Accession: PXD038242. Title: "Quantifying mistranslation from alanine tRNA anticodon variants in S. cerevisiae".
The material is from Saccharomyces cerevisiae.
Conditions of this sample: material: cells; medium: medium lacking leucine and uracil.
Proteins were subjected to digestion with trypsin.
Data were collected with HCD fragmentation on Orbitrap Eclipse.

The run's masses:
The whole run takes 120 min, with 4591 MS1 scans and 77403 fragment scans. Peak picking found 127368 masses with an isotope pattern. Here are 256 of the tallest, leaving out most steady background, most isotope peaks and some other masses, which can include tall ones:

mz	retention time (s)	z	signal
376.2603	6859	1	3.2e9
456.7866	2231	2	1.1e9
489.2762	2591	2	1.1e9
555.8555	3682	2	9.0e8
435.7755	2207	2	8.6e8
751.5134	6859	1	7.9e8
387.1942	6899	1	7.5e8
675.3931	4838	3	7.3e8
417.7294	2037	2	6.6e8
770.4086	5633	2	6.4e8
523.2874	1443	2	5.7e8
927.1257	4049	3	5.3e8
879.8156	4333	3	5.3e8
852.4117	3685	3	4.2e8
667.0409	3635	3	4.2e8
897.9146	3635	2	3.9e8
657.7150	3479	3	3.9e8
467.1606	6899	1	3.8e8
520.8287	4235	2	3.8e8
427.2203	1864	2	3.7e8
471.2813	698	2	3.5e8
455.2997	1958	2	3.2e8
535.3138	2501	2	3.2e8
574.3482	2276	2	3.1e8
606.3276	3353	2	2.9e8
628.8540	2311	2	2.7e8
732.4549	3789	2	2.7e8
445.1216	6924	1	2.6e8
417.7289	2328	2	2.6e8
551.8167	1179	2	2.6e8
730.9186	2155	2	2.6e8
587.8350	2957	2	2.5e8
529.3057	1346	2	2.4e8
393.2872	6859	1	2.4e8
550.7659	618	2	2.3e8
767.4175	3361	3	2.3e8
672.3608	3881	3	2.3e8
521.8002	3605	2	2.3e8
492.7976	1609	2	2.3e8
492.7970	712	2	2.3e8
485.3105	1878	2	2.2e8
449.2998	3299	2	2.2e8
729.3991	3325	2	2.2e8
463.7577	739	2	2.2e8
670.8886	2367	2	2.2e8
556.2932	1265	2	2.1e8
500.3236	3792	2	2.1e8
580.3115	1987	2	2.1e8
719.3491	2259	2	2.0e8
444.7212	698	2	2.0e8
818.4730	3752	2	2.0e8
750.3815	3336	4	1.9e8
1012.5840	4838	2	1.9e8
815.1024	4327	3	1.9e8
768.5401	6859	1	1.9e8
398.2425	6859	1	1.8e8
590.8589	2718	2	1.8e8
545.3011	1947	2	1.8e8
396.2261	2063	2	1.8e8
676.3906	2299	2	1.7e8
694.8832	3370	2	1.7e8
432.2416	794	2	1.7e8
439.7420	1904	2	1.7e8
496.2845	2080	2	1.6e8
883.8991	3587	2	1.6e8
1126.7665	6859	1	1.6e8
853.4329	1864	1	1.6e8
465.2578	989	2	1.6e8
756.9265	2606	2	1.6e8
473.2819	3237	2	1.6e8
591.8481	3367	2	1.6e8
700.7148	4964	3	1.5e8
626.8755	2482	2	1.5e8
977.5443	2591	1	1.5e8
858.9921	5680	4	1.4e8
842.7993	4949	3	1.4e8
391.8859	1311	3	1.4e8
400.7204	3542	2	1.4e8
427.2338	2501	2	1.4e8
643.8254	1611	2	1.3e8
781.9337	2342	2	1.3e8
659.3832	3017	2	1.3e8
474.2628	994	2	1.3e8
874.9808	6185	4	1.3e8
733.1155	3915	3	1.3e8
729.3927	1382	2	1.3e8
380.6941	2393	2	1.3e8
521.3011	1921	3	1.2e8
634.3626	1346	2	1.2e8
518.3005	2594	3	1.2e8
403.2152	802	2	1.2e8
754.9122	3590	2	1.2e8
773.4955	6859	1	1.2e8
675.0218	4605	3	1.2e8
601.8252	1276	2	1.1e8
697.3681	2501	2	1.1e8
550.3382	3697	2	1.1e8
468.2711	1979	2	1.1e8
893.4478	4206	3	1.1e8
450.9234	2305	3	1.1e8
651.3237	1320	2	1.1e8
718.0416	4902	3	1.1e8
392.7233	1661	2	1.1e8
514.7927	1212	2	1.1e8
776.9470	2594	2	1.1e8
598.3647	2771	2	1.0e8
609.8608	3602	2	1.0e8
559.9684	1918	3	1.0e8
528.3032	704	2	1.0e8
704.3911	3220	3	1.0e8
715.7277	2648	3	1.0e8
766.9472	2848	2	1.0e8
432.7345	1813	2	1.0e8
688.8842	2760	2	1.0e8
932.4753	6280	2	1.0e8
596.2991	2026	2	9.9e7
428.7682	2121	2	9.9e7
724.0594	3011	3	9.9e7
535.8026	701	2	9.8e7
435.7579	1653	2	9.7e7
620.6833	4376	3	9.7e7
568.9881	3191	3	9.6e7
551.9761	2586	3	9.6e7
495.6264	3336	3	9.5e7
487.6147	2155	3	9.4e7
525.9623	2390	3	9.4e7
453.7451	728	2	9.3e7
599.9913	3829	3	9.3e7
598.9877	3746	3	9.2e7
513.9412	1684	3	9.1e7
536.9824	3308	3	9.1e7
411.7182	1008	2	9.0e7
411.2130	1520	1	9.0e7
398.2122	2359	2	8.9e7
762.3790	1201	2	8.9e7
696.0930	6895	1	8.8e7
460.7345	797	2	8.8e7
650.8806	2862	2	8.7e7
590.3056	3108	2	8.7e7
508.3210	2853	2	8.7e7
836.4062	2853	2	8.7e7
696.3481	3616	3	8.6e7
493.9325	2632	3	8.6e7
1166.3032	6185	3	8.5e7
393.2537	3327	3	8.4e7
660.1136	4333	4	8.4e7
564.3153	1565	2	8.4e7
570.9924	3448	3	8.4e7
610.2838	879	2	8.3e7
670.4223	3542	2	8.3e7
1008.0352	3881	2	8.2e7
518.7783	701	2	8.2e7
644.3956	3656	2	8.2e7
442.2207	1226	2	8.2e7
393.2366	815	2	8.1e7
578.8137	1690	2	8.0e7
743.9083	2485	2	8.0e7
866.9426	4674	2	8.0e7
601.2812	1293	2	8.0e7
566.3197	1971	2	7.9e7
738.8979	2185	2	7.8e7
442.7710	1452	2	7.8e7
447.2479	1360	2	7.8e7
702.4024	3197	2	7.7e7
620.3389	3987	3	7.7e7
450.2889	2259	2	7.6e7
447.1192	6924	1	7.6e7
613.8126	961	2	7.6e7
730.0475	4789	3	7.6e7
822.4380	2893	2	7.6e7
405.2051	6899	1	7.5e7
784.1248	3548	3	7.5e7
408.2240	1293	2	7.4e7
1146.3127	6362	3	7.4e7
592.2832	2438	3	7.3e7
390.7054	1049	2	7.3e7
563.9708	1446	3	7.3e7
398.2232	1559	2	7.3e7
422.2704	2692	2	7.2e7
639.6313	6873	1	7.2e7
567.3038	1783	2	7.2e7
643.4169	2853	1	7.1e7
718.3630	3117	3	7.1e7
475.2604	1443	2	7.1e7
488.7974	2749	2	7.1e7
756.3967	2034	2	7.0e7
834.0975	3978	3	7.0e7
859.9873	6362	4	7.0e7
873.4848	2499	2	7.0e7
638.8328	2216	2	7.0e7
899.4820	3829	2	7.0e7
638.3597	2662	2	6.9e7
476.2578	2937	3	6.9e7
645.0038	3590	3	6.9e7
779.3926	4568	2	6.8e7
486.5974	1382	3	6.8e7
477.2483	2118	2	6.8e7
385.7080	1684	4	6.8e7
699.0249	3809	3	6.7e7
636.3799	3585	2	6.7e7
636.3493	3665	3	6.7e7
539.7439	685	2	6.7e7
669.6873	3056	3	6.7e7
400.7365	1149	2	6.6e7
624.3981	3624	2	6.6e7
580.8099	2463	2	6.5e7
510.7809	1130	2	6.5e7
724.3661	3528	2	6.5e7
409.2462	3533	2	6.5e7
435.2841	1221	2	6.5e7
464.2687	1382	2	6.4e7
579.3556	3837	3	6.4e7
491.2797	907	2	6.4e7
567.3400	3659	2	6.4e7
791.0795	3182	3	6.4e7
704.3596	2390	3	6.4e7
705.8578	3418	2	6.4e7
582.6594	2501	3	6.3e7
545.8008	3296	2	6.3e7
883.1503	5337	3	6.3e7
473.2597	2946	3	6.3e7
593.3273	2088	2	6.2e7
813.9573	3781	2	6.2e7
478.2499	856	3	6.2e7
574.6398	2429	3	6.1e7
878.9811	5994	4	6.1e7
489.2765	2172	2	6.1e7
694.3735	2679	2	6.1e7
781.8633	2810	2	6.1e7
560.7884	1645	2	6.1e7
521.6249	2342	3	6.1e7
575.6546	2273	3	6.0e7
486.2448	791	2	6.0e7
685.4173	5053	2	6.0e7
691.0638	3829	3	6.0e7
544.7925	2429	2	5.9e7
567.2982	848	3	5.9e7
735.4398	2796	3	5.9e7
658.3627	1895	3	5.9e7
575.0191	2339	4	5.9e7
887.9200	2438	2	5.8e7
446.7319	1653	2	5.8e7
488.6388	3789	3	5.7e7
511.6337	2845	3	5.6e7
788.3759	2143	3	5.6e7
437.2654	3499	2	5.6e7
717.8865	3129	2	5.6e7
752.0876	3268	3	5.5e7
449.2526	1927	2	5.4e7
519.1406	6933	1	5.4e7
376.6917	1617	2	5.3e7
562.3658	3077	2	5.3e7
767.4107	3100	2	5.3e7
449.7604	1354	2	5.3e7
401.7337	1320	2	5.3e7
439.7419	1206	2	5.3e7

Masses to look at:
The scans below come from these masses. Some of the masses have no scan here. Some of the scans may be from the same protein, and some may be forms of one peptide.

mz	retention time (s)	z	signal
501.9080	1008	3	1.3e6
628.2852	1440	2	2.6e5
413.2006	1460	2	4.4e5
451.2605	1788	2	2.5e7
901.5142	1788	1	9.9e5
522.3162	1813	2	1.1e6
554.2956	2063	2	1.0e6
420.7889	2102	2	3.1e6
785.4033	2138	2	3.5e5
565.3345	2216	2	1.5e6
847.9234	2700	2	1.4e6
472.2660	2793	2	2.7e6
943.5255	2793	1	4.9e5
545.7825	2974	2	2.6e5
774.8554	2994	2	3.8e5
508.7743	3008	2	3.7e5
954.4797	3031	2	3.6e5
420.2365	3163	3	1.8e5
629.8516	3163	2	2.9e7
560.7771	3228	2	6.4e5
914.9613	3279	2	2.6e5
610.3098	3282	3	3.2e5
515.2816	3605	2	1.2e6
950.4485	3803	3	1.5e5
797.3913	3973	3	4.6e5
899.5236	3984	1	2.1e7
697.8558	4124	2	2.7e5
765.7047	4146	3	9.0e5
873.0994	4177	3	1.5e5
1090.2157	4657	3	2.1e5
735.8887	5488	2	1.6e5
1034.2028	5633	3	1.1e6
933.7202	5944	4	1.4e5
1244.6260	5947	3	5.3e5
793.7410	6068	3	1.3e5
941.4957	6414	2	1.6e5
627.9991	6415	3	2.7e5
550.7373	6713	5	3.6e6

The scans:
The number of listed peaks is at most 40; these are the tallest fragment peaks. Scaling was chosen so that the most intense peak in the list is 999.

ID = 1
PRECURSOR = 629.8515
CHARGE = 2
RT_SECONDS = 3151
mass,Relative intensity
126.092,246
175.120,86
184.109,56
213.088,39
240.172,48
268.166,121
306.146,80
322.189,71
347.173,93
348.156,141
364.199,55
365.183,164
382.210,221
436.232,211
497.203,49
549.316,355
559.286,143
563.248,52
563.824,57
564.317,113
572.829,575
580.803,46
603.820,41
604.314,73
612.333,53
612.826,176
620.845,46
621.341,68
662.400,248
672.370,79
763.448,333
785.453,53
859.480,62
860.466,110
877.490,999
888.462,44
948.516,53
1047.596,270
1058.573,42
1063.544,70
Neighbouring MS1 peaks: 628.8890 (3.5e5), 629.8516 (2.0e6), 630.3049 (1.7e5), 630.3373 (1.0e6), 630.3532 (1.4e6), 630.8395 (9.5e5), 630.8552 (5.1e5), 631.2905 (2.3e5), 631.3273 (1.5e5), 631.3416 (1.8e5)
First choice: NPK[Acetyl]NTIINFR
Conf.: 99%
From: Ribosome-associated complex subunit SSZ1 (SSZ1, P38788)
Matched peaks: 877.490 [y7], 572.829 [y9++], 549.316 [y4], 763.448 [y6], 1047.596 [y8], 662.400 [y5], 126.092 [immonium K(ac)-NH3], 382.210 [b3], 436.232 [y3], 365.183 [b3-NH3], 268.166 [internal PK[Acetyl]], 564.317 [y9-NH3++], 860.466 [y7-NH3], 175.120 [y1], 322.189 [y2], 621.341 [p-NH3++], 859.480 [y7-H2O], 563.824 [y9-H2O++], 184.109 [a2], 364.199 [b3-H2O], 240.172 [internal PK[Acetyl]-CO], 620.845 [p-H2O++]
Probable co-eluting peptide: VPDYLLPESAR (2+), giving 559.286 [y5], 672.370 [y6], 785.453 [y7], 948.516 [y8], 1063.544 [y9]

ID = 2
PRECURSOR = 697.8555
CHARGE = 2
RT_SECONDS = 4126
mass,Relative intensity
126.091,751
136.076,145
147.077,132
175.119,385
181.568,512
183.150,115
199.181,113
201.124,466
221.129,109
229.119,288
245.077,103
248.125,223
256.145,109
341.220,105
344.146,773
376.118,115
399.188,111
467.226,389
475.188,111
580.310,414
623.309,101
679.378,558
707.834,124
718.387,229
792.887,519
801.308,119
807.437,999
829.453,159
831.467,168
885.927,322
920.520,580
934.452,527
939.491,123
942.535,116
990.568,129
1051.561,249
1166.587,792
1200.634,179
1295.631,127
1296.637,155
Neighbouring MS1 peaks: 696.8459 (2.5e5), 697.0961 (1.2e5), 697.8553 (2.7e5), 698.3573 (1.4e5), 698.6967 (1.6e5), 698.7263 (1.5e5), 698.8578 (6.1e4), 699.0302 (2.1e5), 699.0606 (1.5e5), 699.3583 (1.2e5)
First choice: VEDMLQVIYER
Conf.: 99%
From: Aminodeoxychorismate lyase (ABZ2, Q03266)
Matched peaks: 807.437 [y6], 1166.587 [y9], 344.146 [b3], 920.520 [y7], 679.378 [y5], 201.124 [a2], 580.310 [y4], 467.226 [y3], 175.119 [y1], 229.119 [b2], 1051.561 [y8], 1296.637 [y10 iso1], 136.076 [immonium Y], 1295.631 [y10], 376.118 [internal EDM], 475.188 [b4], 341.220 [internal LQV], 245.077 [internal ED]

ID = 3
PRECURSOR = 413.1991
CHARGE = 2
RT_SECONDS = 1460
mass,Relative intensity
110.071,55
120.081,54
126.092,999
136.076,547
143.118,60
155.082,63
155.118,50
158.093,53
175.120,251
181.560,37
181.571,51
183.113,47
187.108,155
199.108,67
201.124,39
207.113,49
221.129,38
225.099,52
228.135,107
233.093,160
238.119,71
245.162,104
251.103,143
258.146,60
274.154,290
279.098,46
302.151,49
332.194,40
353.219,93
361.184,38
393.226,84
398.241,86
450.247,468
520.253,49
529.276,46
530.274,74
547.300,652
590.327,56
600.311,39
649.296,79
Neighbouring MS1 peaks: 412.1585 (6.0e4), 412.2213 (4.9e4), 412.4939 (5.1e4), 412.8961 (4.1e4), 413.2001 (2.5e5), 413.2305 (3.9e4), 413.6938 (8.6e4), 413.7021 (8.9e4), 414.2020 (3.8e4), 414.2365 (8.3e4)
First choice: YDPGFAR
Conf.: 95%
From: Aminodeoxychorismate lyase (ABZ2, Q03266)
Matched peaks: 547.300 [y5], 136.076 [immonium Y], 450.247 [y4], 274.154 [y5++], 175.120 [y1], 251.103 [a2], 393.226 [y3], 530.274 [y5-NH3], 155.082 [internal PG], 120.081 [immonium F], 158.093 [y1-NH3], 302.151 [internal PGF], 279.098 [b2]

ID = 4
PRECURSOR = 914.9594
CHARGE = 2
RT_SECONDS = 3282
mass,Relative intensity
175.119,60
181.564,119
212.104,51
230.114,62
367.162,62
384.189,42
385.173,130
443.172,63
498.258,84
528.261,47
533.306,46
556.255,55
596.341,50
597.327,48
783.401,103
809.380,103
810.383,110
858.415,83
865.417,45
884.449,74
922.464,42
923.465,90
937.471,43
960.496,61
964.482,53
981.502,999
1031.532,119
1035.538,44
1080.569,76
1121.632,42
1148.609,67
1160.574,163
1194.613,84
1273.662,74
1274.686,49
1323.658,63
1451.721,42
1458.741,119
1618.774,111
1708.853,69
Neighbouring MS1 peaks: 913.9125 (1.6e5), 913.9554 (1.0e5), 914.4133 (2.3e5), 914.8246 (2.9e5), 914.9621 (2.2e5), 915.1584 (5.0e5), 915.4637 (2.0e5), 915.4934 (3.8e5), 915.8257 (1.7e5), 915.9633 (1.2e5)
First choice: LPC[Carbamidomethyl]GGAIEAC[Carbamidomethyl]K[Acetyl]AVVEGR
Conf.: 99%
From: Histone deacetylase HDA1 (HDA1, P53973)
Matched peaks: 1160.574 [y10], 1031.532 [y9], 1458.741 [y14], 1618.774 [y15], 858.415 [y16++], 1273.662 [y11], 443.172 [internal PC[Carbamidomethyl]GGA], 960.496 [y8], 175.119 [y1], 556.255 [b6], 528.261 [a6]

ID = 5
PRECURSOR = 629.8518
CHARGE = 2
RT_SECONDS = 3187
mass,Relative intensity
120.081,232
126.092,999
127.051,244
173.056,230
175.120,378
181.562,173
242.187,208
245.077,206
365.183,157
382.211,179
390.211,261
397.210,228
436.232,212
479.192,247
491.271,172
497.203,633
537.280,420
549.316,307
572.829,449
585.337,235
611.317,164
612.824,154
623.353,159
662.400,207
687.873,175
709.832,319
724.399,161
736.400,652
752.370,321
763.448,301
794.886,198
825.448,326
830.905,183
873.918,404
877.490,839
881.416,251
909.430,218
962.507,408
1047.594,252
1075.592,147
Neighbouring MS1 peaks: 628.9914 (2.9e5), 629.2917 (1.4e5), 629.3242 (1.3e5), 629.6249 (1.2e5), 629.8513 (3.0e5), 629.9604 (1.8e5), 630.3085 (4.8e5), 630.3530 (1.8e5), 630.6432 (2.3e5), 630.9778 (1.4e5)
Same precursor as scan 1. The peaks in common include scan 1's y1, y3, y4, y5, y6, y7, y8 and y9++.
First choice: NPK[Acetyl]NTIINFR
Conf.: 99%
From: Ribosome-associated complex subunit SSZ1 (SSZ1, P38788)
Matched peaks: 126.092 [immonium K(ac)-NH3], 877.490 [y7], 572.829 [y9++], 175.120 [y1], 549.316 [y4], 763.448 [y6], 1047.594 [y8], 120.081 [immonium F], 436.232 [y3], 662.400 [y5], 382.211 [b3], 365.183 [b3-NH3]

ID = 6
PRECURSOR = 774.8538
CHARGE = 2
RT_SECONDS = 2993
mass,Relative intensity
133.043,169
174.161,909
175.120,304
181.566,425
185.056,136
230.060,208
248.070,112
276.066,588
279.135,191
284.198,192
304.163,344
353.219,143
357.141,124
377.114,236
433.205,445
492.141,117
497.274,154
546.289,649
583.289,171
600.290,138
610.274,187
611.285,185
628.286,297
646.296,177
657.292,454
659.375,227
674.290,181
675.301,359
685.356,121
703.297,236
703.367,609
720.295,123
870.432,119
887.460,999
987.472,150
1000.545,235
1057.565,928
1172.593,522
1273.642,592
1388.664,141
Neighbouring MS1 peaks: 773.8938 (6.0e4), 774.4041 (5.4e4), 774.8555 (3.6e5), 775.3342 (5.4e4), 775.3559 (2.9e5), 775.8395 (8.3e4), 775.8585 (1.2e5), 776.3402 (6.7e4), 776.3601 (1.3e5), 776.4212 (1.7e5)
First choice: C[Carbamidomethyl]DTDGLNNIIEER
Conf.: 99%
From: Histone deacetylase HDA1 (HDA1, P53973)
Matched peaks: 887.460 [y7], 1057.565 [y9], 546.289 [y4], 1273.642 [y11], 276.066 [b2], 1172.593 [y10], 433.205 [y3], 304.163 [y2], 175.120 [y1], 377.114 [b3], 1000.545 [y8], 659.375 [y5], 133.043 [a1], 1388.664 [y12], 870.432 [y7-NH3], 492.141 [b4], 248.070 [a2]

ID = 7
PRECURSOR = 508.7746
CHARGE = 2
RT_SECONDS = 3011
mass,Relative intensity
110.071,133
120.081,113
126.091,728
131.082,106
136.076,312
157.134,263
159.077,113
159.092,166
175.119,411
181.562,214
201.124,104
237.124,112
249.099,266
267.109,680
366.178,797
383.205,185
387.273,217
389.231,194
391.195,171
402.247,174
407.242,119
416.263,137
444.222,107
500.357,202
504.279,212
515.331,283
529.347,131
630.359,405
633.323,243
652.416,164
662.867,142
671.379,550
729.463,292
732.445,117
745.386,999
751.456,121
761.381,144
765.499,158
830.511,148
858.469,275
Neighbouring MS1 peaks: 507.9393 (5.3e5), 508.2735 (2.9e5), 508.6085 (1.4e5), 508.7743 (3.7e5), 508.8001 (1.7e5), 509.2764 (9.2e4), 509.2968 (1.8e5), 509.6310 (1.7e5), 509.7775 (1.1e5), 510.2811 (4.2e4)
First choice: GTIDDLLNR
Conf.: 99%
From: Altered inheritance of mitochondria protein 39, mitochondrial (AIM39, Q08223)
Matched peaks: 745.386 [y6], 175.119 [y1], 630.359 [y5], 515.331 [y4], 858.469 [y7], 402.247 [y3], 159.077 [b2], 131.082 [a2]
Probable co-eluting peptide: ALLRPTLQELSER (3+), giving 391.195 [y3], 504.279 [y4], 633.323 [y5], 652.416 [b6], 761.381 [y6], 765.499 [b7]

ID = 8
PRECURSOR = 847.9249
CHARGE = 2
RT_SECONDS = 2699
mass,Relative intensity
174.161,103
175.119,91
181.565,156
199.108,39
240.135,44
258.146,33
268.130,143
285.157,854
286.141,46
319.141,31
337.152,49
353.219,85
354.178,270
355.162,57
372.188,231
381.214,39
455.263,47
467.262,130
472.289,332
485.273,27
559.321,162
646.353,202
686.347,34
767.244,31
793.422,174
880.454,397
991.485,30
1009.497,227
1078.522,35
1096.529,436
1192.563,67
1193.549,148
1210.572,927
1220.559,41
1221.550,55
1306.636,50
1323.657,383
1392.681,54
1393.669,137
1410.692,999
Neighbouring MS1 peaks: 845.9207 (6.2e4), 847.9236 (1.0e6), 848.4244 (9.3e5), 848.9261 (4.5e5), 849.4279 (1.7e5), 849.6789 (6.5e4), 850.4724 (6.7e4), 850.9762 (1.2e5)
First choice: NK[Acetyl]SINSESFSSPSLR
Conf.: 99%
From: Uncharacterized protein YLR257W (YLR257W, Q06146)
Matched peaks: 1410.692 [y13], 1210.572 [y11], 285.157 [b2], 1096.529 [y10], 880.454 [y8], 1323.657 [y12], 472.289 [y4], 354.178 [b3-H2O], 372.188 [b3], 1009.497 [y9], 646.353 [y6], 793.422 [y7], 559.321 [y5], 1193.549 [y11-NH3], 268.130 [b2-NH3], 1393.669 [y13-NH3], 467.262 [b4-H2O], 175.119 [y1], 1192.563 [y11-H2O], 355.162 [b3-NH3], 1392.681 [y13-H2O], 1306.636 [y12-NH3], 455.263 [y4-NH3], 240.135 [internal K[Acetyl]S-H2O], 1078.522 [y10-H2O], 686.347 [b6], 258.146 [internal K[Acetyl]S], 991.485 [y9-H2O], 485.273 [b4]

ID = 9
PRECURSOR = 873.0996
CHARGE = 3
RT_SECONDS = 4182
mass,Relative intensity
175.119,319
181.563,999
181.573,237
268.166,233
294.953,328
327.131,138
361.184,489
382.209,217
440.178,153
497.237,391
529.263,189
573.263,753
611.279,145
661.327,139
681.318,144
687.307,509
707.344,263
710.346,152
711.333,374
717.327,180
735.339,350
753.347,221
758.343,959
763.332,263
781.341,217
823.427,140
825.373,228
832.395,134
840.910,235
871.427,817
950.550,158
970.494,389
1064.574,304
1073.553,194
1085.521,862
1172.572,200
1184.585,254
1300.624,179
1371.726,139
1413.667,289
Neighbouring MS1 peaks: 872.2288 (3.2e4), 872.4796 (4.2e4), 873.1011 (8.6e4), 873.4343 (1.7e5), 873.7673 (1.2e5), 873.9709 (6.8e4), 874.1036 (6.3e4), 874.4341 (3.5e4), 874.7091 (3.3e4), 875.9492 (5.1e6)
First choice: TSSSIAYINPK[Acetyl]NDVDVIANPDGER
Conf.: 99%
From: Ribosome-associated complex subunit SSZ1 (SSZ1, P38788)
Matched peaks: 758.343 [y7], 1085.521 [y10], 871.427 [y8], 573.263 [y5], 687.307 [y6], 361.184 [y3], 497.237 [internal PK[Acetyl]ND], 970.494 [y9], 711.333 [internal PK[Acetyl]NDVD], 175.119 [y1], 1413.667 [y13], 707.344 [y13++], 1184.585 [y11], 840.910 [y15++], 268.166 [internal PK[Acetyl]], 382.209 [internal NPK[Acetyl]], 529.263 [b6-H2O], 710.346 [b7], 823.427 [b8], 327.131 [internal NPD], 832.395 [y15-NH3++]

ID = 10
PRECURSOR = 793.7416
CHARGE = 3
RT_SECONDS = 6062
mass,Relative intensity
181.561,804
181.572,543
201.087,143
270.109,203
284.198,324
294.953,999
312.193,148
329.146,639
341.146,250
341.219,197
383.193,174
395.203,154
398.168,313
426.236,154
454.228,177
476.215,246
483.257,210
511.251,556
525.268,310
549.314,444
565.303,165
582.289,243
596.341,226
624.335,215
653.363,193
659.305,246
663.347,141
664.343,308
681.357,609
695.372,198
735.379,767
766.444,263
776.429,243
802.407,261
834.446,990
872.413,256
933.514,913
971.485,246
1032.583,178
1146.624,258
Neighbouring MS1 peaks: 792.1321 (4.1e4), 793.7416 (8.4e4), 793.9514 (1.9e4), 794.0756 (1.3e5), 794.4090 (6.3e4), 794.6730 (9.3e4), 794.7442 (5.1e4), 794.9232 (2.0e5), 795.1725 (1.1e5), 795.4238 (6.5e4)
First choice: AEQFPFEK[Acetyl]DVNVVVADFGGIR
Conf.: 99%
From: Ribosome-associated complex subunit SSZ1 (SSZ1, P38788)
Matched peaks: 834.446 [y8], 933.514 [y9], 735.379 [y7], 329.146 [b3], 549.314 [y5], 664.343 [y6], 1146.624 [y11], 476.215 [b4], 659.305 [internal PFEK[Acetyl]D], 1032.583 [y10], 565.303 [y11-NH3++], 201.087 [b2]

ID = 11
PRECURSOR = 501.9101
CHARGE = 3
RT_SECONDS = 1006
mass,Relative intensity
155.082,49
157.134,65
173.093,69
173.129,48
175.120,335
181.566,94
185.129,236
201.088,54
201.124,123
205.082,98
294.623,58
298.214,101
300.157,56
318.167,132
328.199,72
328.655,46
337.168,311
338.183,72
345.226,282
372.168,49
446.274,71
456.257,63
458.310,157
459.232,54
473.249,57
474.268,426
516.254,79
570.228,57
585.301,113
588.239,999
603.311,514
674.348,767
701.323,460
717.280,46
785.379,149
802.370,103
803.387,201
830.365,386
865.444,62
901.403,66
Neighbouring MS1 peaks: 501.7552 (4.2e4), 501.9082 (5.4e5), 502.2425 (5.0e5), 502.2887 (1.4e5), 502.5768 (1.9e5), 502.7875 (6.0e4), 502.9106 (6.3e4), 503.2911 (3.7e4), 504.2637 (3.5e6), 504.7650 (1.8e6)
First choice: SNRDDLEAEEK[Acetyl]R
Conf.: 99%
From: Uncharacterized protein YLR257W (YLR257W, Q06146)
Matched peaks: 588.239 [b5], 674.348 [y5], 603.311 [y4], 701.323 [b6], 474.268 [y3], 830.365 [b7], 175.120 [y1], 345.226 [y2], 803.387 [y6], 785.379 [y6-H2O], 585.301 [y4-H2O], 802.370 [a7], 516.254 [y8++], 328.199 [y2-NH3], 173.093 [internal EA-CO], 901.403 [b8], 456.257 [y3-H2O], 294.623 [b5++], 570.228 [b5-H2O], 300.157 [internal EK[Acetyl]], 201.088 [internal EA]

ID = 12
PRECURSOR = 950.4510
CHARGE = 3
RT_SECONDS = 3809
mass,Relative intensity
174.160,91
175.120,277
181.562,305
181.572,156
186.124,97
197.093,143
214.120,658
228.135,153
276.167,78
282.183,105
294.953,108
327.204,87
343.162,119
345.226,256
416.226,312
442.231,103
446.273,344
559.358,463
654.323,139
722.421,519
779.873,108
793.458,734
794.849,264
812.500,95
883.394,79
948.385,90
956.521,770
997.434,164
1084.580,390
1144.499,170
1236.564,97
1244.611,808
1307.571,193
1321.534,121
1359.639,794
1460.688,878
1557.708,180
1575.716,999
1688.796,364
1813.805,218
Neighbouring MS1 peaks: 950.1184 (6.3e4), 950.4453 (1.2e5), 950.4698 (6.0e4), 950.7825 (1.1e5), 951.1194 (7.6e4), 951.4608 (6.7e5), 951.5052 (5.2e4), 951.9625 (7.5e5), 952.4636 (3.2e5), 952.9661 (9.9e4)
First choice: no peptide assigned

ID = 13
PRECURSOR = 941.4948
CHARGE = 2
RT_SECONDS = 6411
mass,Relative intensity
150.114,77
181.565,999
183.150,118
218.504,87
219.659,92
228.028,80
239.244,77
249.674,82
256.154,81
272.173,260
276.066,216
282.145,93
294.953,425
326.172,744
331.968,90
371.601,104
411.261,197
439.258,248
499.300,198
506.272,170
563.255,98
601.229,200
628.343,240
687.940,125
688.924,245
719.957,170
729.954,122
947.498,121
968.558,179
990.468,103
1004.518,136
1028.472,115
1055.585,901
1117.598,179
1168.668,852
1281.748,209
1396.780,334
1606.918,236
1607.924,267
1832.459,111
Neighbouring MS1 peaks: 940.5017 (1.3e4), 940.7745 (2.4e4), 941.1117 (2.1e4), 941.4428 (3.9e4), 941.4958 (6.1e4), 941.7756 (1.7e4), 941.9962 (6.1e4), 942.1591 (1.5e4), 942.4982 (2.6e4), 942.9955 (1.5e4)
First choice: DC[Carbamidomethyl]PLDIISNLLELNPR
Conf.: 99%
From: Protein transport protein SEC39 (SEC39, Q12745)
Matched peaks: 1055.585 [y9], 1168.668 [y10], 326.172 [internal PLD], 1396.780 [y12], 1607.924 [y14 iso1], 272.173 [y2], 439.258 [internal PLDI], 628.343 [y5], 1606.918 [y14], 276.066 [b2], 1281.748 [y11], 601.229 [b5], 499.300 [y4], 968.558 [y8], 1028.472 [b9]

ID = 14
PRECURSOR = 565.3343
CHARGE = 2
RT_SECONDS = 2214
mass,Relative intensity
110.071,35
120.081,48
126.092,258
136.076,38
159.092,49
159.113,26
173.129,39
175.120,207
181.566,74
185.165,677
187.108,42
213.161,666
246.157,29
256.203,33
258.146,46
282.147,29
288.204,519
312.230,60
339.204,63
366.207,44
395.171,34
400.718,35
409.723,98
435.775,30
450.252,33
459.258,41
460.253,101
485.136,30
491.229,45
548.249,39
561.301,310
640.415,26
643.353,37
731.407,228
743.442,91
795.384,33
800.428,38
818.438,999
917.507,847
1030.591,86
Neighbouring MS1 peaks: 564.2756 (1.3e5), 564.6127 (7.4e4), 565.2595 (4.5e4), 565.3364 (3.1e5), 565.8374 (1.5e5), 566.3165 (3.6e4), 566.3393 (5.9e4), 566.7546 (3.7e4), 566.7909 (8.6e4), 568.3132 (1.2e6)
First choice: VLVSK[Acetyl]TGDIR
Conf.: 99%
From: Aminodeoxychorismate lyase (ABZ2, Q03266)
Matched peaks: 818.438 [y7], 917.507 [y8], 185.165 [a2], 213.161 [b2], 288.204 [y2], 561.301 [y5], 126.092 [immonium K(ac)-NH3], 731.407 [y6], 175.120 [y1], 460.253 [y4], 409.723 [y7++], 1030.591 [y9], 312.230 [b3], 258.146 [internal SK[Acetyl]], 366.207 [y6++], 187.108 [internal VS], 459.258 [y8++], 800.428 [y7-H2O], 400.718 [y7-H2O++], 450.252 [y8-H2O++], 159.113 [internal VS-CO]

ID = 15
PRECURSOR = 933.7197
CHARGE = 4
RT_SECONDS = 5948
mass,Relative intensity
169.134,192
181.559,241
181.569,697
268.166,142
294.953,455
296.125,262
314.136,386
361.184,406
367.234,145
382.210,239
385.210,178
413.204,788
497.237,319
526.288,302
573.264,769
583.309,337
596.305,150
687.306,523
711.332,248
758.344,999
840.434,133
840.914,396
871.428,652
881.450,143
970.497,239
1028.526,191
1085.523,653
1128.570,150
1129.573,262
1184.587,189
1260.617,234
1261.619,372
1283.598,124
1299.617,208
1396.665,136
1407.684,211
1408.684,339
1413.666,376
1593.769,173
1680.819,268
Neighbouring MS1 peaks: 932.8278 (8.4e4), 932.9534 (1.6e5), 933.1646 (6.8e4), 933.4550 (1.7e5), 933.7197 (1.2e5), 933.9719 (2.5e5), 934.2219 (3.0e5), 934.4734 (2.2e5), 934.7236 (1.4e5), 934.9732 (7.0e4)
Against scan 9, the neutral mass is about 1114.57 Da heavier. Recurring here: scan 9's y6, y7, y8, y9, y10, y11, y13 and y15++.
First choice: [Acetyl]-SSPVIGITFGNTSSSIAYINPK[Acetyl]NDVDVIANPDGER
Conf.: 90%
From: Ribosome-associated complex subunit SSZ1 (SSZ1, P38788)
Matched peaks: 758.344 [y7], 413.204 [b4], 573.264 [y5], 1085.523 [y10], 871.428 [y8], 687.306 [y6], 361.184 [y3], 840.914 [y15++], 314.136 [b3], 1413.666 [y13], 583.309 [b6], 497.237 [internal PK[Acetyl]ND], 526.288 [b5], 1680.819 [y15], 296.125 [b3-H2O], 711.332 [internal PK[Acetyl]NDVD], 970.497 [y9], 382.210 [internal NPK[Acetyl]], 1299.617 [y12], 1184.587 [y11], 385.210 [a4], 596.305 [internal PK[Acetyl]NDV], 367.234 [internal PVIG], 268.166 [internal PK[Acetyl]]

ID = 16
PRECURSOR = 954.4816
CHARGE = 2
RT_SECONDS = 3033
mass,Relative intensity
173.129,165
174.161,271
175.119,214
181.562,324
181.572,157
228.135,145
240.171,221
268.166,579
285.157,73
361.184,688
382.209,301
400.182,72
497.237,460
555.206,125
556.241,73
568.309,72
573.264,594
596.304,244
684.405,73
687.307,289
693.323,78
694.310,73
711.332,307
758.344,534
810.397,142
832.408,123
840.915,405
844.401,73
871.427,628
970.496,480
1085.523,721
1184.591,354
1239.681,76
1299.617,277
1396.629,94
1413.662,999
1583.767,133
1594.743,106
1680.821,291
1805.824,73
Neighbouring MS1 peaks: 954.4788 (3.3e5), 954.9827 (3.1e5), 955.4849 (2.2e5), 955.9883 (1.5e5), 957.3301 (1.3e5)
Compared with scan 9, the neutral mass is about 709.33 Da lighter. Shared peaks include that scan's y6, y7, y8, y9, y10, y11, y13 and y15++.
First choice: INPK[Acetyl]NDVDVIANPDGER
Conf.: 99%
From: Ribosome-associated complex subunit SSZ1 (SSZ1, P38788)
Matched peaks: 1413.662 [y13], 1085.523 [y10], 361.184 [y3], 871.427 [y8], 573.264 [y5], 268.166 [internal PK[Acetyl]], 758.344 [y7], 970.496 [y9], 497.237 [internal PK[Acetyl]ND], 840.915 [y15++], 1184.591 [y11], 711.332 [internal PK[Acetyl]NDVD], 382.209 [internal NPK[Acetyl]], 1680.821 [y15], 687.307 [y6], 1299.617 [y12], 596.304 [internal PK[Acetyl]NDV], 240.171 [internal PK[Acetyl]-CO], 175.119 [y1], 228.135 [b2], 1583.767 [y14], 832.408 [y15-NH3++], 1396.629 [y13-NH3], 285.157 [internal K[Acetyl]N], 556.241 [y5-NH3], 400.182 [internal K[Acetyl]ND]

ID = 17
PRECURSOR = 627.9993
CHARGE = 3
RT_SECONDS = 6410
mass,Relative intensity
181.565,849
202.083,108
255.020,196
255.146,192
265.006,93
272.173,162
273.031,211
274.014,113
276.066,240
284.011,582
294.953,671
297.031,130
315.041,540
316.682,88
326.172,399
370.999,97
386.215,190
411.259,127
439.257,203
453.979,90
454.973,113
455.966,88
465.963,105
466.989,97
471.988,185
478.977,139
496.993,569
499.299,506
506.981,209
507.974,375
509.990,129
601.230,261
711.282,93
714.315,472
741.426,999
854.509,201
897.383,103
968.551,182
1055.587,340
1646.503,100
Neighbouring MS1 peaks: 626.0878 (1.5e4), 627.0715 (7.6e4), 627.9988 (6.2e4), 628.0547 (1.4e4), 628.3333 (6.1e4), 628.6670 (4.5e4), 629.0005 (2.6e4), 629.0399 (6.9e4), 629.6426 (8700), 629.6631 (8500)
The same neutral mass as scan 13, at another charge and at about the same time. Recurring here: that scan's b2, b5, y2, y4, y8 and y9.
First choice: DC[Carbamidomethyl]PLDIISNLLELNPR
Conf.: 99%
From: Protein transport protein SEC39 (SEC39, Q12745)
Matched peaks: 741.426 [y6], 499.299 [y4], 714.315 [b6], 326.172 [internal PLD], 1055.587 [y9], 601.230 [b5], 276.066 [b2], 439.257 [internal PLDI], 854.509 [y7], 255.146 [y2-NH3], 386.215 [y3], 968.551 [y8], 272.173 [y2]

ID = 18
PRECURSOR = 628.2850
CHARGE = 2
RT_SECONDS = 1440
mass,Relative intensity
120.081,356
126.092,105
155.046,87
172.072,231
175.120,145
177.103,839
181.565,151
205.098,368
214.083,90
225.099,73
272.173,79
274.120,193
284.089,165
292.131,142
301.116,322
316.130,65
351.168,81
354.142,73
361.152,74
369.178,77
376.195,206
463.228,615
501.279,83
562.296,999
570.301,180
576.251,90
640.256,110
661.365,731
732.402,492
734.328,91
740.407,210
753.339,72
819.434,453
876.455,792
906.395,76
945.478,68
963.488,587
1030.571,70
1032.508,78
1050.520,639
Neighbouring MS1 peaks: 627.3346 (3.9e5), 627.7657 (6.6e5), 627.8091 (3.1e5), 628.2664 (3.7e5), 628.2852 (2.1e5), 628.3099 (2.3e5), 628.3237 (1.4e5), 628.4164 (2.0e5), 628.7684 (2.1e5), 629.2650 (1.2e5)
First choice: LATGC[Carbamidomethyl]LC[Carbamidomethyl]GTM[Oxidation]R
Conf.: 90%
From: Aminodeoxychorismate lyase (ABZ2, Q03266)
Matched peaks: 175.120 [y1], 640.256 [y5], 906.395 [y8-CH4SO], 753.339 [y6]

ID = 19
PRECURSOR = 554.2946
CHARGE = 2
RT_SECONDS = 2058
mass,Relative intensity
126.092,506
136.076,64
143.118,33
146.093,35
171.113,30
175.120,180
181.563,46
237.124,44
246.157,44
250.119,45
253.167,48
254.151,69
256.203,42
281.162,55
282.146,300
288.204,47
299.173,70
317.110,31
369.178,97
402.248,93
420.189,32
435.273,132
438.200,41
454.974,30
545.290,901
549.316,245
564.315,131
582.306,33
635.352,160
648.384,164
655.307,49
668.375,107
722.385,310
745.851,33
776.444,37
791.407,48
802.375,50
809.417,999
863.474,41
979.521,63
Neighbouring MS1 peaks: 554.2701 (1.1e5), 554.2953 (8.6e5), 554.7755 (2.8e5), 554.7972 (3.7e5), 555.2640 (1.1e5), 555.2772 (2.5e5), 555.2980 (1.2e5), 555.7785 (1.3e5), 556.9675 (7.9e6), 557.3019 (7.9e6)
First choice: QK[Acetyl]SSAEFLR
Conf.: 99%
From: Uncharacterized protein YLR257W (YLR257W, Q06146)
Matched peaks: 809.417 [y7], 545.290 [p-H2O++], 126.092 [immonium K(ac)-NH3], 722.385 [y6], 282.146 [b2-NH3], 175.120 [y1], 635.352 [y5], 435.273 [y3], 564.315 [y4], 369.178 [b3-NH3], 299.173 [b2], 979.521 [y8], 281.162 [b2-H2O], 802.375 [b7-H2O], 655.307 [b6-H2O], 791.407 [y7-H2O], 288.204 [y2], 237.124 [b4++], 143.118 [immonium K(ac)]

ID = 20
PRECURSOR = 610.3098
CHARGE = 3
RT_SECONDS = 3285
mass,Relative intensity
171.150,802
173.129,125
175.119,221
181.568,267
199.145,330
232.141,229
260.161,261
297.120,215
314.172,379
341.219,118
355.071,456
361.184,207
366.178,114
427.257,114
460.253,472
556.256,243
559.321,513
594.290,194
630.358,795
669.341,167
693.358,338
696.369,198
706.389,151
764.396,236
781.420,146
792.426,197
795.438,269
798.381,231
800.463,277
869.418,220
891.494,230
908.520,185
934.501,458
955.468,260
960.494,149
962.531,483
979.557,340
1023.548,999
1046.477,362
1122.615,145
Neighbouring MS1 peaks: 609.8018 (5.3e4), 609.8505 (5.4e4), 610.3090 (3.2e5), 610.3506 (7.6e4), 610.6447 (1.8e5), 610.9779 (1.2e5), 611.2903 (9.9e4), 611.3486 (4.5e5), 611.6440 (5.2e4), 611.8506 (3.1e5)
Same neutral mass as scan 4, in a different charge state and at about the same time. Recurring here: scan 4's b6, y1 and y8.
First choice: LPC[Carbamidomethyl]GGAIEAC[Carbamidomethyl]K[Acetyl]AVVEGR
Conf.: 99%
From: Histone deacetylase HDA1 (HDA1, P53973)
Matched peaks: 630.358 [y6], 559.321 [y5], 460.253 [y4], 314.172 [internal AIE], 800.463 [y7], 556.256 [b6], 798.381 [b8], 232.141 [y2], 175.119 [y1], 869.418 [b9], 361.184 [y3], 669.341 [b7], 960.494 [y8], 341.219 [internal K[Acetyl]AV]

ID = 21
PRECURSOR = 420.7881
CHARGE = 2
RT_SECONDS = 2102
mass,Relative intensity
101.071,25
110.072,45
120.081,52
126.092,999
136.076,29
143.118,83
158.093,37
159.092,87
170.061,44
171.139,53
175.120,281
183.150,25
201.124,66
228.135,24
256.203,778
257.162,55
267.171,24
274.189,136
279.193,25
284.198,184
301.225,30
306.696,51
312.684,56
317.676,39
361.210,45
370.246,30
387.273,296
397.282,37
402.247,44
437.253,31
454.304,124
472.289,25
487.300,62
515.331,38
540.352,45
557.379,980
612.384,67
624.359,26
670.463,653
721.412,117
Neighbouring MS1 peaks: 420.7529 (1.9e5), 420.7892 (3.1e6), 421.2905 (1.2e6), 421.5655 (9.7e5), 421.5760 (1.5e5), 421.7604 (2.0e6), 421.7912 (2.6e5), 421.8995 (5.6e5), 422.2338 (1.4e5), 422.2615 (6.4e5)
First choice: LGLK[Acetyl]LVR
Conf.: 99%
From: Proline dehydrogenase, mitochondrial (PUT1, P09368)
Matched peaks: 126.092 [immonium K(ac)-NH3], 557.379 [y4], 256.203 [a3], 670.463 [y5], 387.273 [y3], 175.120 [y1], 284.198 [b3], 274.189 [y2], 454.304 [b4], 143.118 [a2], 257.162 [y2-NH3], 540.352 [y4-NH3], 397.282 [internal LK[Acetyl]L], 158.093 [y1-NH3], 370.246 [y3-NH3], 279.193 [y4++]

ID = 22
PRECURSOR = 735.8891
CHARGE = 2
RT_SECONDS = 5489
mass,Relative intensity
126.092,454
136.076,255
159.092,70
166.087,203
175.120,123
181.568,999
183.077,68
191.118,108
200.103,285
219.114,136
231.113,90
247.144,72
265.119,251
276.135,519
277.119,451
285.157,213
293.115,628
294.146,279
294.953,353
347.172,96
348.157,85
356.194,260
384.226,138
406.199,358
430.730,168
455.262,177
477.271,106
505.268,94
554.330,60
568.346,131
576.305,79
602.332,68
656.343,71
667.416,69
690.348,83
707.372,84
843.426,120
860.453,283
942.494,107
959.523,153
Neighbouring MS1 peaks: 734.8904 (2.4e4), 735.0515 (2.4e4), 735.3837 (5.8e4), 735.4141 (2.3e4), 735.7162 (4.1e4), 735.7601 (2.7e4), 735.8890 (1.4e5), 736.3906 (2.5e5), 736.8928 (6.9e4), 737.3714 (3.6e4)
First choice: YELVANK[Acetyl]VFAQF
Conf.: 99%
From: Ribosome-associated complex subunit SSZ1 (SSZ1, P38788)
Matched peaks: 293.115 [b2], 276.135 [y2-H2O], 126.092 [immonium K(ac)-NH3], 277.119 [y2-NH3], 406.199 [b3], 200.103 [internal AQ], 860.453 [b7], 294.146 [y2], 356.194 [internal ANK[Acetyl]], 136.076 [immonium Y], 265.119 [a2], 285.157 [internal NK[Acetyl]], 166.087 [y1], 455.262 [internal VANK[Acetyl]], 430.730 [b7++], 959.523 [b8], 384.226 [internal NK[Acetyl]V], 219.114 [internal FA], 843.426 [b7-NH3], 191.118 [internal FA-CO], 942.494 [b8-NH3], 477.271 [a4], 347.172 [y3-H2O], 505.268 [b4], 348.157 [y3-NH3], 690.348 [b6], 576.305 [b5], 247.144 [internal VF]

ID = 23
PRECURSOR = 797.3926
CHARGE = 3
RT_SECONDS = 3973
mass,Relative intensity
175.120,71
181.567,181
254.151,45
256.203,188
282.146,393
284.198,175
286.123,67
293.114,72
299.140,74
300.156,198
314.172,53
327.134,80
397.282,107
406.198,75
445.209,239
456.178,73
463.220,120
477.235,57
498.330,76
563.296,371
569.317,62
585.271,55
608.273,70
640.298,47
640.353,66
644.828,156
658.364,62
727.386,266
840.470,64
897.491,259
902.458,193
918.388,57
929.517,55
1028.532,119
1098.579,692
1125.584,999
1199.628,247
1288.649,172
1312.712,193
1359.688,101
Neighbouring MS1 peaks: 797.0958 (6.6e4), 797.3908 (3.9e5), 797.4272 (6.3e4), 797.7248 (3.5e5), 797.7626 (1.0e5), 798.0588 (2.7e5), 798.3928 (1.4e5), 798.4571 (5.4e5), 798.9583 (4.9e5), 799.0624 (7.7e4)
First choice: EK[Acetyl]YYYELAYPMGISASHK[Acetyl]R
Conf.: 85%
Not ruled out: something unlisted (prob. 15%)
From: RNA-binding protein PIN4 (PIN4, P34217)
Matched peaks: 1125.584 [y10], 282.146 [b2-H2O], 563.296 [y10++], 727.386 [y6], 897.491 [y8], 445.209 [b3-H2O], 300.156 [b2], 1288.649 [y11], 644.828 [y11++], 463.220 [b3], 1028.532 [y9], 1359.688 [y12], 327.134 [internal YY], 406.198 [internal YEL], 299.140 [internal YY-CO], 456.178 [internal YYE], 293.114 [internal YE], 175.120 [y1], 608.273 [b4-H2O], 286.123 [internal PMG], 640.353 [y5], 840.470 [y7], 569.317 [y4], 918.388 [b6], 477.235 [internal YELA], 314.172 [internal ELA]

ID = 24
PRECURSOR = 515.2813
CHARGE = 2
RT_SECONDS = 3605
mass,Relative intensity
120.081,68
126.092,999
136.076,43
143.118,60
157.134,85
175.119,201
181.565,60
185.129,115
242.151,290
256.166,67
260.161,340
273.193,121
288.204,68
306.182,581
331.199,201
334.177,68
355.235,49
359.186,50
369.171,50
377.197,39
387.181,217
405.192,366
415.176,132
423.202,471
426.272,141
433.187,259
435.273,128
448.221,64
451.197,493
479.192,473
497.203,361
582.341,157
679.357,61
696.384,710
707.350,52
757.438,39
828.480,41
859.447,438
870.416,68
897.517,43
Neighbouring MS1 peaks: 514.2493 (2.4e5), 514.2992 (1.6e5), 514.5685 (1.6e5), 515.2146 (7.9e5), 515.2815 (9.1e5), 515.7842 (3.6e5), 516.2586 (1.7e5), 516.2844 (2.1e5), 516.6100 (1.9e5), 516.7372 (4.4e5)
First choice: K[Acetyl]YNFFIR
Conf.: 99%
From: Phosphatidate cytidylyltransferase (CDS1, P38221)
Matched peaks: 126.092 [immonium K(ac)-NH3], 696.384 [y5], 306.182 [a2], 859.447 [y6], 175.119 [y1], 582.341 [y4], 435.273 [y3], 120.081 [immonium F], 334.177 [b2], 288.204 [y2], 448.221 [b3], 679.357 [y5-NH3], 143.118 [a1], 136.076 [immonium Y]

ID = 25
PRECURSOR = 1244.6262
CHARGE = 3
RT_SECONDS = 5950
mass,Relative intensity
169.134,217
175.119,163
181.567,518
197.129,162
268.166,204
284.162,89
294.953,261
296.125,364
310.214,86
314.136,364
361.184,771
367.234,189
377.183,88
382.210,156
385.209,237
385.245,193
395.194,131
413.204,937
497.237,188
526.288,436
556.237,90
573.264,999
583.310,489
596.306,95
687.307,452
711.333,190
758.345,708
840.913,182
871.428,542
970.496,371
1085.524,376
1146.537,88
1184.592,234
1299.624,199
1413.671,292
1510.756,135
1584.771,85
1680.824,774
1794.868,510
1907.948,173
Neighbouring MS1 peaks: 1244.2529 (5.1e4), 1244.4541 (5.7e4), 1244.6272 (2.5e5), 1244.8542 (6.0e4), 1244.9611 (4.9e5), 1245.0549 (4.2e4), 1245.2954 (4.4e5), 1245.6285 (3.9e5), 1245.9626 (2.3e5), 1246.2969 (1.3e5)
Same neutral mass as scan 15, at another charge and at about the same time. Shared peaks include that scan's y8, y9, y10, y11, y12, y13, y15 and y15++.
First choice: [Acetyl]-SSPVIGITFGNTSSSIAYINPK[Acetyl]NDVDVIANPDGER
Conf.: 99%
From: Ribosome-associated complex subunit SSZ1 (SSZ1, P38788)
Matched peaks: 573.264 [y5], 413.204 [b4], 1680.824 [y15], 361.184 [y3], 758.345 [y7], 871.428 [y8], 1794.868 [y16], 583.310 [b6], 687.307 [y6], 526.288 [b5], 1085.524 [y10], 970.496 [y9], 296.125 [b3-H2O], 314.136 [b3], 1413.671 [y13], 385.209 [a4], 1184.592 [y11], 169.134 [internal PV-CO], 268.166 [internal PK[Acetyl]], 1299.624 [y12], 385.245 [internal IGIT], 711.333 [internal PK[Acetyl]NDVD], 367.234 [internal PVIG], 497.237 [internal PK[Acetyl]ND], 840.913 [y15++], 1907.948 [y17], 175.119 [y1], 197.129 [internal PV], 382.210 [internal NPK[Acetyl]], 395.194 [b4-H2O], 596.306 [internal PK[Acetyl]NDV], 556.237 [y5-NH3], 284.162 [internal SPV], 310.214 [internal PVI]

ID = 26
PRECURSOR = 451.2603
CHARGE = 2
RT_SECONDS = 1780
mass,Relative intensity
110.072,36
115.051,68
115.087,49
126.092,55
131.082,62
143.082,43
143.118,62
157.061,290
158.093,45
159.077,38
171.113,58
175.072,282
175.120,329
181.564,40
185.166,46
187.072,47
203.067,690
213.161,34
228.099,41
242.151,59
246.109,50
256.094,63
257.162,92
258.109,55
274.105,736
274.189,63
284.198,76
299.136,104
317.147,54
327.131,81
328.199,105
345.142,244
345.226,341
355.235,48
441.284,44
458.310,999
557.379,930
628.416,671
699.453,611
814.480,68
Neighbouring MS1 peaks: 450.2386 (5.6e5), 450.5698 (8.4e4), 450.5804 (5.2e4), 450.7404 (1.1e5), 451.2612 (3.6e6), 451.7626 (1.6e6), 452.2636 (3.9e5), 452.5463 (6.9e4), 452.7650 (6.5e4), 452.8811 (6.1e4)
First choice: SDAAVIAVR
Conf.: 99%
From: Ribosome-associated complex subunit SSZ1 (SSZ1, P38788)
Matched peaks: 458.310 [y4], 557.379 [y5], 274.105 [b3], 203.067 [b2], 628.416 [y6], 699.453 [y7], 345.226 [y3], 175.120 [y1], 175.072 [a2], 345.142 [b4], 328.199 [y3-NH3], 257.162 [y2-NH3], 327.131 [b4-H2O], 284.198 [internal AVI], 814.480 [y8], 256.094 [b3-H2O], 274.189 [y2], 143.118 [internal AV-CO], 242.151 [internal AAV], 171.113 [internal AV], 258.109 [internal DAA], 317.147 [a4], 246.109 [a3], 115.087 [internal AA-CO], 355.235 [internal AAVI], 187.072 [internal DA], 185.166 [internal VI-CO], 158.093 [y1-NH3], 441.284 [y4-NH3], 143.082 [internal AA], 159.077 [internal DA-CO], 213.161 [internal VI]

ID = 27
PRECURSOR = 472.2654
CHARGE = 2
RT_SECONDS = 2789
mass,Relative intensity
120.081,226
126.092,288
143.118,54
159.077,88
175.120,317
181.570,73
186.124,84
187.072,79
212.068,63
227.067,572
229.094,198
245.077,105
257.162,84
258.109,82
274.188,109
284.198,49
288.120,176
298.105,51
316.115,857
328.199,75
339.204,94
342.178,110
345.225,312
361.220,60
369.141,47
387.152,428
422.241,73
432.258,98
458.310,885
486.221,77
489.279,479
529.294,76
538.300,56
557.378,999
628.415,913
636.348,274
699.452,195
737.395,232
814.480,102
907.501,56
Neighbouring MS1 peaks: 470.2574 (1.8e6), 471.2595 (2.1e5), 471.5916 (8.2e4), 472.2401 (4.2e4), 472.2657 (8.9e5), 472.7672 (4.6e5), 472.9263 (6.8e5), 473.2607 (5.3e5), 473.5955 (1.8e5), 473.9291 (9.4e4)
Against scan 26, this peptide measures about 42.01 Da heavier. Recurring here: scan 26's y1, y2, y3, y4, y5, y6, y7 and y8. Shifted by that mass: that scan's b2 to 245.077, b3 to 316.115, b4 to 387.152.
First choice: [Acetyl]-SDAAVIAVR
Conf.: 90%
From: Ribosome-associated complex subunit SSZ1 (SSZ1, P38788)
Matched peaks: 557.378 [y5], 628.415 [y6], 458.310 [y4], 316.115 [b3], 227.067 [b2-H2O], 387.152 [b4], 175.120 [y1], 345.225 [y3], 699.452 [y7], 288.120 [a3], 274.188 [y2], 245.077 [b2], 814.480 [y8], 159.077 [internal DA-CO], 257.162 [y2-NH3], 258.109 [internal DAA], 187.072 [internal DA], 486.221 [b5], 328.199 [y3-NH3], 298.105 [b3-H2O], 284.198 [internal AVI], 369.141 [b4-H2O]

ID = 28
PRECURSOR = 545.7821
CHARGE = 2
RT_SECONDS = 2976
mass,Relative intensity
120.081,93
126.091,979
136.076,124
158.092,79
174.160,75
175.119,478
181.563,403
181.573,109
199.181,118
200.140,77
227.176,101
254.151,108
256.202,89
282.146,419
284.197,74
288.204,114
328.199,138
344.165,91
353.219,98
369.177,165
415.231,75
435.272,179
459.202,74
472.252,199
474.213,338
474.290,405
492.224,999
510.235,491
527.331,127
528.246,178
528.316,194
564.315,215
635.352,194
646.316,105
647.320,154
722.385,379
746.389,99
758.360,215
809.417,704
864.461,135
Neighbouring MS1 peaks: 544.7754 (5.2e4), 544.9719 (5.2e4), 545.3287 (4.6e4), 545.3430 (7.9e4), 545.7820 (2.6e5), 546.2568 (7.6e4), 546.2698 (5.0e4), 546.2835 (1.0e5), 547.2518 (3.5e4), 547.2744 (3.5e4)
Relative to scan 19, the neutral mass is about 17.02 Da lighter. Shared peaks include that scan's y1, y2, y3, y4, y5, y6 and y7. Shifted by that mass: that scan's b2 to 282.146.
First choice: [Gln->pyro-Glu]-QK[Acetyl]SSAEFLR
Conf.: 99%
From: Uncharacterized protein YLR257W (YLR257W, Q06146)
Matched peaks: 126.091 [immonium K(ac)-NH3], 809.417 [y7], 175.119 [y1], 282.146 [b2], 722.385 [y6], 564.315 [y4], 635.352 [y5], 435.272 [y3], 369.177 [b3], 288.204 [y2], 254.151 [a2], 120.081 [immonium F], 158.092 [y1-NH3]

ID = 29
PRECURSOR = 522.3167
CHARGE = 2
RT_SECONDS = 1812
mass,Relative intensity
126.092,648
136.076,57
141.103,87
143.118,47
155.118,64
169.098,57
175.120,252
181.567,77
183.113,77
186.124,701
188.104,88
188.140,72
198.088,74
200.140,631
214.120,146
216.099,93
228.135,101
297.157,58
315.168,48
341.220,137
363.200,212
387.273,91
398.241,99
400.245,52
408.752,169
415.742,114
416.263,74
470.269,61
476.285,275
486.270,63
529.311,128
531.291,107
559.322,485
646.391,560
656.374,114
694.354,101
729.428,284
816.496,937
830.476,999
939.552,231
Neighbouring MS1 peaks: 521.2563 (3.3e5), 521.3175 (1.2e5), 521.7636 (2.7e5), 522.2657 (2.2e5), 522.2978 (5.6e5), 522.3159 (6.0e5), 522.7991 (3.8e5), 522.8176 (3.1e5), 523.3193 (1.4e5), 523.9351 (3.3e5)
First choice: NIK[Acetyl]K[Acetyl]LSTR
Conf.: 90%
From: Protein transport protein SEC39 (SEC39, Q12745)
Matched peaks: 816.496 [y6], 126.092 [immonium K(ac)-NH3], 200.140 [a2], 646.391 [y5], 476.285 [y4], 175.120 [y1], 363.200 [y3], 408.752 [y6++], 341.220 [b5++], 228.135 [b2], 398.241 [b3], 143.118 [immonium K(ac)]

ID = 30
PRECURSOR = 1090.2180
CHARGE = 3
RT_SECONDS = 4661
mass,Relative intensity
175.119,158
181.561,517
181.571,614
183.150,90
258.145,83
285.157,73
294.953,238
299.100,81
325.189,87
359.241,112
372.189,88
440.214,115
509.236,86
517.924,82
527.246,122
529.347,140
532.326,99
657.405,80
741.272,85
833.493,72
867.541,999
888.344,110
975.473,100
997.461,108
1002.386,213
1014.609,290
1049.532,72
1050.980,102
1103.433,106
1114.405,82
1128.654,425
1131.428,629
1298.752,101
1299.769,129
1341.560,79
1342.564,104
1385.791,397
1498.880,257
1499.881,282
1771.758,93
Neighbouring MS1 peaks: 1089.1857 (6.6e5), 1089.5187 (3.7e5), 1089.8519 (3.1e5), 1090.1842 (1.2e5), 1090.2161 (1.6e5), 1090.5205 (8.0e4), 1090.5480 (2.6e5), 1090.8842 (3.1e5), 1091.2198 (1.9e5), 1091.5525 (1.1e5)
First choice: HANSGC[Carbamidomethyl]NFNEPINDSIISK[Acetyl]NFPLQK[Acetyl]AIR
Conf.: 90%
From: Histone deacetylase HDA1 (HDA1, P53973)
Matched peaks: 867.541 [y7], 1131.428 [b10], 1128.654 [y9], 1385.791 [y11], 1014.609 [y8], 1499.881 [y12 iso1], 1498.880 [y12], 1002.386 [b9], 175.119 [y1], 529.347 [y4], 527.246 [internal PINDS], 440.214 [internal PIND], 359.241 [y3], 888.344 [b8], 1103.433 [a10], 1342.564 [b12 iso1], 1298.752 [y10], 372.189 [internal SK[Acetyl]N], 325.189 [internal PIN], 741.272 [b7], 258.145 [internal SK[Acetyl]], 1114.405 [b10-NH3], 657.405 [y5], 1341.560 [b12], 285.157 [internal K[Acetyl]N]

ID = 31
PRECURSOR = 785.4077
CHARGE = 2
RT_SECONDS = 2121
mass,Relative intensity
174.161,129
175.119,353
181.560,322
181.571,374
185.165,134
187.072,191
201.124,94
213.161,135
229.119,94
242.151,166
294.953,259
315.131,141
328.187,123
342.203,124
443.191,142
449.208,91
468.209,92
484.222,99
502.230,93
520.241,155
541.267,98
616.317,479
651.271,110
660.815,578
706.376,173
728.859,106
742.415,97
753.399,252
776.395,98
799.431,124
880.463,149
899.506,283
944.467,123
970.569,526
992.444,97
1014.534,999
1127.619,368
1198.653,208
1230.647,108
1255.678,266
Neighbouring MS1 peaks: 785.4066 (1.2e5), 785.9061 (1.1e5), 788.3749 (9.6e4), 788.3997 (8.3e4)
First choice: GEQGAIDIK[Acetyl]GGNVNR
Conf.: 99%
From: Small ribosomal subunit protein mS35 (RSM24, Q03976)
Matched peaks: 1014.534 [y9], 616.317 [y6], 1127.619 [y10], 175.119 [y1], 899.506 [y8], 1255.678 [y12], 1198.653 [y11], 187.072 [b2], 242.151 [internal GAI], 443.191 [b5], 315.131 [b3], 342.203 [internal IDI], 776.395 [p-H2O++], 201.124 [internal ID-CO], 229.119 [internal ID]

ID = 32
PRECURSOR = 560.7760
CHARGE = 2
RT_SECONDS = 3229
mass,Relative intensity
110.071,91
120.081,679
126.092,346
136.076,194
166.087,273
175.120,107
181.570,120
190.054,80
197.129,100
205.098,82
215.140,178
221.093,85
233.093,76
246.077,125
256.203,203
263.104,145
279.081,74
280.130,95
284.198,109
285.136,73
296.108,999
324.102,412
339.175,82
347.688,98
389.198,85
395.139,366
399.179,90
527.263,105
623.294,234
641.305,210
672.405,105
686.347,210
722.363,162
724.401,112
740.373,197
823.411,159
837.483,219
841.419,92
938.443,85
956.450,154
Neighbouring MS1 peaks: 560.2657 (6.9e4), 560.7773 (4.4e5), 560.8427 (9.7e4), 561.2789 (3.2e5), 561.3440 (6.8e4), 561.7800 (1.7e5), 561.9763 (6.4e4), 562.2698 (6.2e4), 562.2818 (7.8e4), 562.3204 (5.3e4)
First choice: EIFHNVTNF
Conf.: 99%
From: Protein transport protein SEC39 (SEC39, Q12745)
Matched peaks: 120.081 [immonium F], 166.087 [y1], 623.294 [b5-H2O], 641.305 [b5], 740.373 [b6], 215.140 [a2], 722.363 [b6-H2O], 823.411 [b7-H2O], 263.104 [y2-NH3], 527.263 [b4], 280.130 [y2], 841.419 [b7], 110.071 [immonium H], 399.179 [internal FHN], 938.443 [b8-NH3]

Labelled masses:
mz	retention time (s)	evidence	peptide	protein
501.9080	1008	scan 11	SNRDDLEAEEK[Acetyl]R	YLR257W
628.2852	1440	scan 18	LATGC[Carbamidomethyl]LC[Carbamidomethyl]GTM[Oxidation]R	ABZ2
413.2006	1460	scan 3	YDPGFAR	ABZ2
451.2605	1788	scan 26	SDAAVIAVR	SSZ1
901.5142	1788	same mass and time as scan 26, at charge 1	SDAAVIAVR	SSZ1
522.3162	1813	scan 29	NIK[Acetyl]K[Acetyl]LSTR	SEC39
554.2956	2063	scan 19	QK[Acetyl]SSAEFLR	YLR257W
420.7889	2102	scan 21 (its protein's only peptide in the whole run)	LGLK[Acetyl]LVR	PUT1 (rests on one peptide)
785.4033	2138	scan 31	GEQGAIDIK[Acetyl]GGNVNR	RSM24
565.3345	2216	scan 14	VLVSK[Acetyl]TGDIR	ABZ2
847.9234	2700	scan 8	NK[Acetyl]SINSESFSSPSLR	YLR257W
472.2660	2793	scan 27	[Acetyl]-SDAAVIAVR	SSZ1
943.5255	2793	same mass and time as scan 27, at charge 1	[Acetyl]-SDAAVIAVR	SSZ1
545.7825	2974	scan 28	[Gln->pyro-Glu]-QK[Acetyl]SSAEFLR	YLR257W
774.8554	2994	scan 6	C[Carbamidomethyl]DTDGLNNIIEER	HDA1
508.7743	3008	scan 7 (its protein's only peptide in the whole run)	GTIDDLLNR	AIM39 (rests on one peptide)
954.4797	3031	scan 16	INPK[Acetyl]NDVDVIANPDGER	SSZ1
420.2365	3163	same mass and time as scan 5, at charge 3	NPK[Acetyl]NTIINFR	SSZ1
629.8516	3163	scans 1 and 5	NPK[Acetyl]NTIINFR	SSZ1
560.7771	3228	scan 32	EIFHNVTNF	SEC39
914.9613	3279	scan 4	LPC[Carbamidomethyl]GGAIEAC[Carbamidomethyl]K[Acetyl]AVVEGR	HDA1
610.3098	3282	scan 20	LPC[Carbamidomethyl]GGAIEAC[Carbamidomethyl]K[Acetyl]AVVEGR	HDA1
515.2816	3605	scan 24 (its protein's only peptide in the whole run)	K[Acetyl]YNFFIR	CDS1 (rests on one peptide)
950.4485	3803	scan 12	unknown	-
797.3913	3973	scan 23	EK[Acetyl]YYYELAYPMGISASHK[Acetyl]R	PIN4
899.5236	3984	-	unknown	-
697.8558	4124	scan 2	VEDMLQVIYER	ABZ2
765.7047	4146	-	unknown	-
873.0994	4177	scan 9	TSSSIAYINPK[Acetyl]NDVDVIANPDGER	SSZ1
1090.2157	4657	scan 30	HANSGC[Carbamidomethyl]NFNEPINDSIISK[Acetyl]NFPLQK[Acetyl]AIR	HDA1
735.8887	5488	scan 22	YELVANK[Acetyl]VFAQF	SSZ1
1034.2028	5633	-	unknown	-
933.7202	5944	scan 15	[Acetyl]-SSPVIGITFGNTSSSIAYINPK[Acetyl]NDVDVIANPDGER	SSZ1
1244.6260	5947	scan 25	[Acetyl]-SSPVIGITFGNTSSSIAYINPK[Acetyl]NDVDVIANPDGER	SSZ1
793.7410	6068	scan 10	AEQFPFEK[Acetyl]DVNVVVADFGGIR	SSZ1
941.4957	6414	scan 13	DC[Carbamidomethyl]PLDIISNLLELNPR	SEC39
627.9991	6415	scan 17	DC[Carbamidomethyl]PLDIISNLLELNPR	SEC39
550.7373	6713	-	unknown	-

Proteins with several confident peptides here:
- Scans 1, 5, 9, 10, 15, 16, 22, 25, 26 and 27: 7 peptides of Ribosome-associated complex subunit SSZ1 (SSZ1, P38788). These scans cover residues 2-36, 62-71, 183-212 and 301-312 of its 538 residues.
- Scans 2, 3, 14 and 18: 4 peptides of Aminodeoxychorismate lyase (ABZ2, Q03266). These scans cover residues 33-39, 108-118, 183-192 and 321-331 of its 374 residues.
- Scans 4, 6, 20 and 30: 3 peptides of Histone deacetylase HDA1 (HDA1, P53973). These scans cover residues 176-192, 435-462 and 675-687 of its 706 residues.
- Scans 8, 11, 19 and 28: 3 peptides of Uncharacterized protein YLR257W (YLR257W, Q06146). These scans cover residues 96-107, 119-133 and 227-235 of its 321 residues.
- Scans 13, 17, 29 and 32: 3 peptides of Protein transport protein SEC39 (SEC39, Q12745). These scans cover residues 21-28, 523-538 and 701-709 of its 709 residues.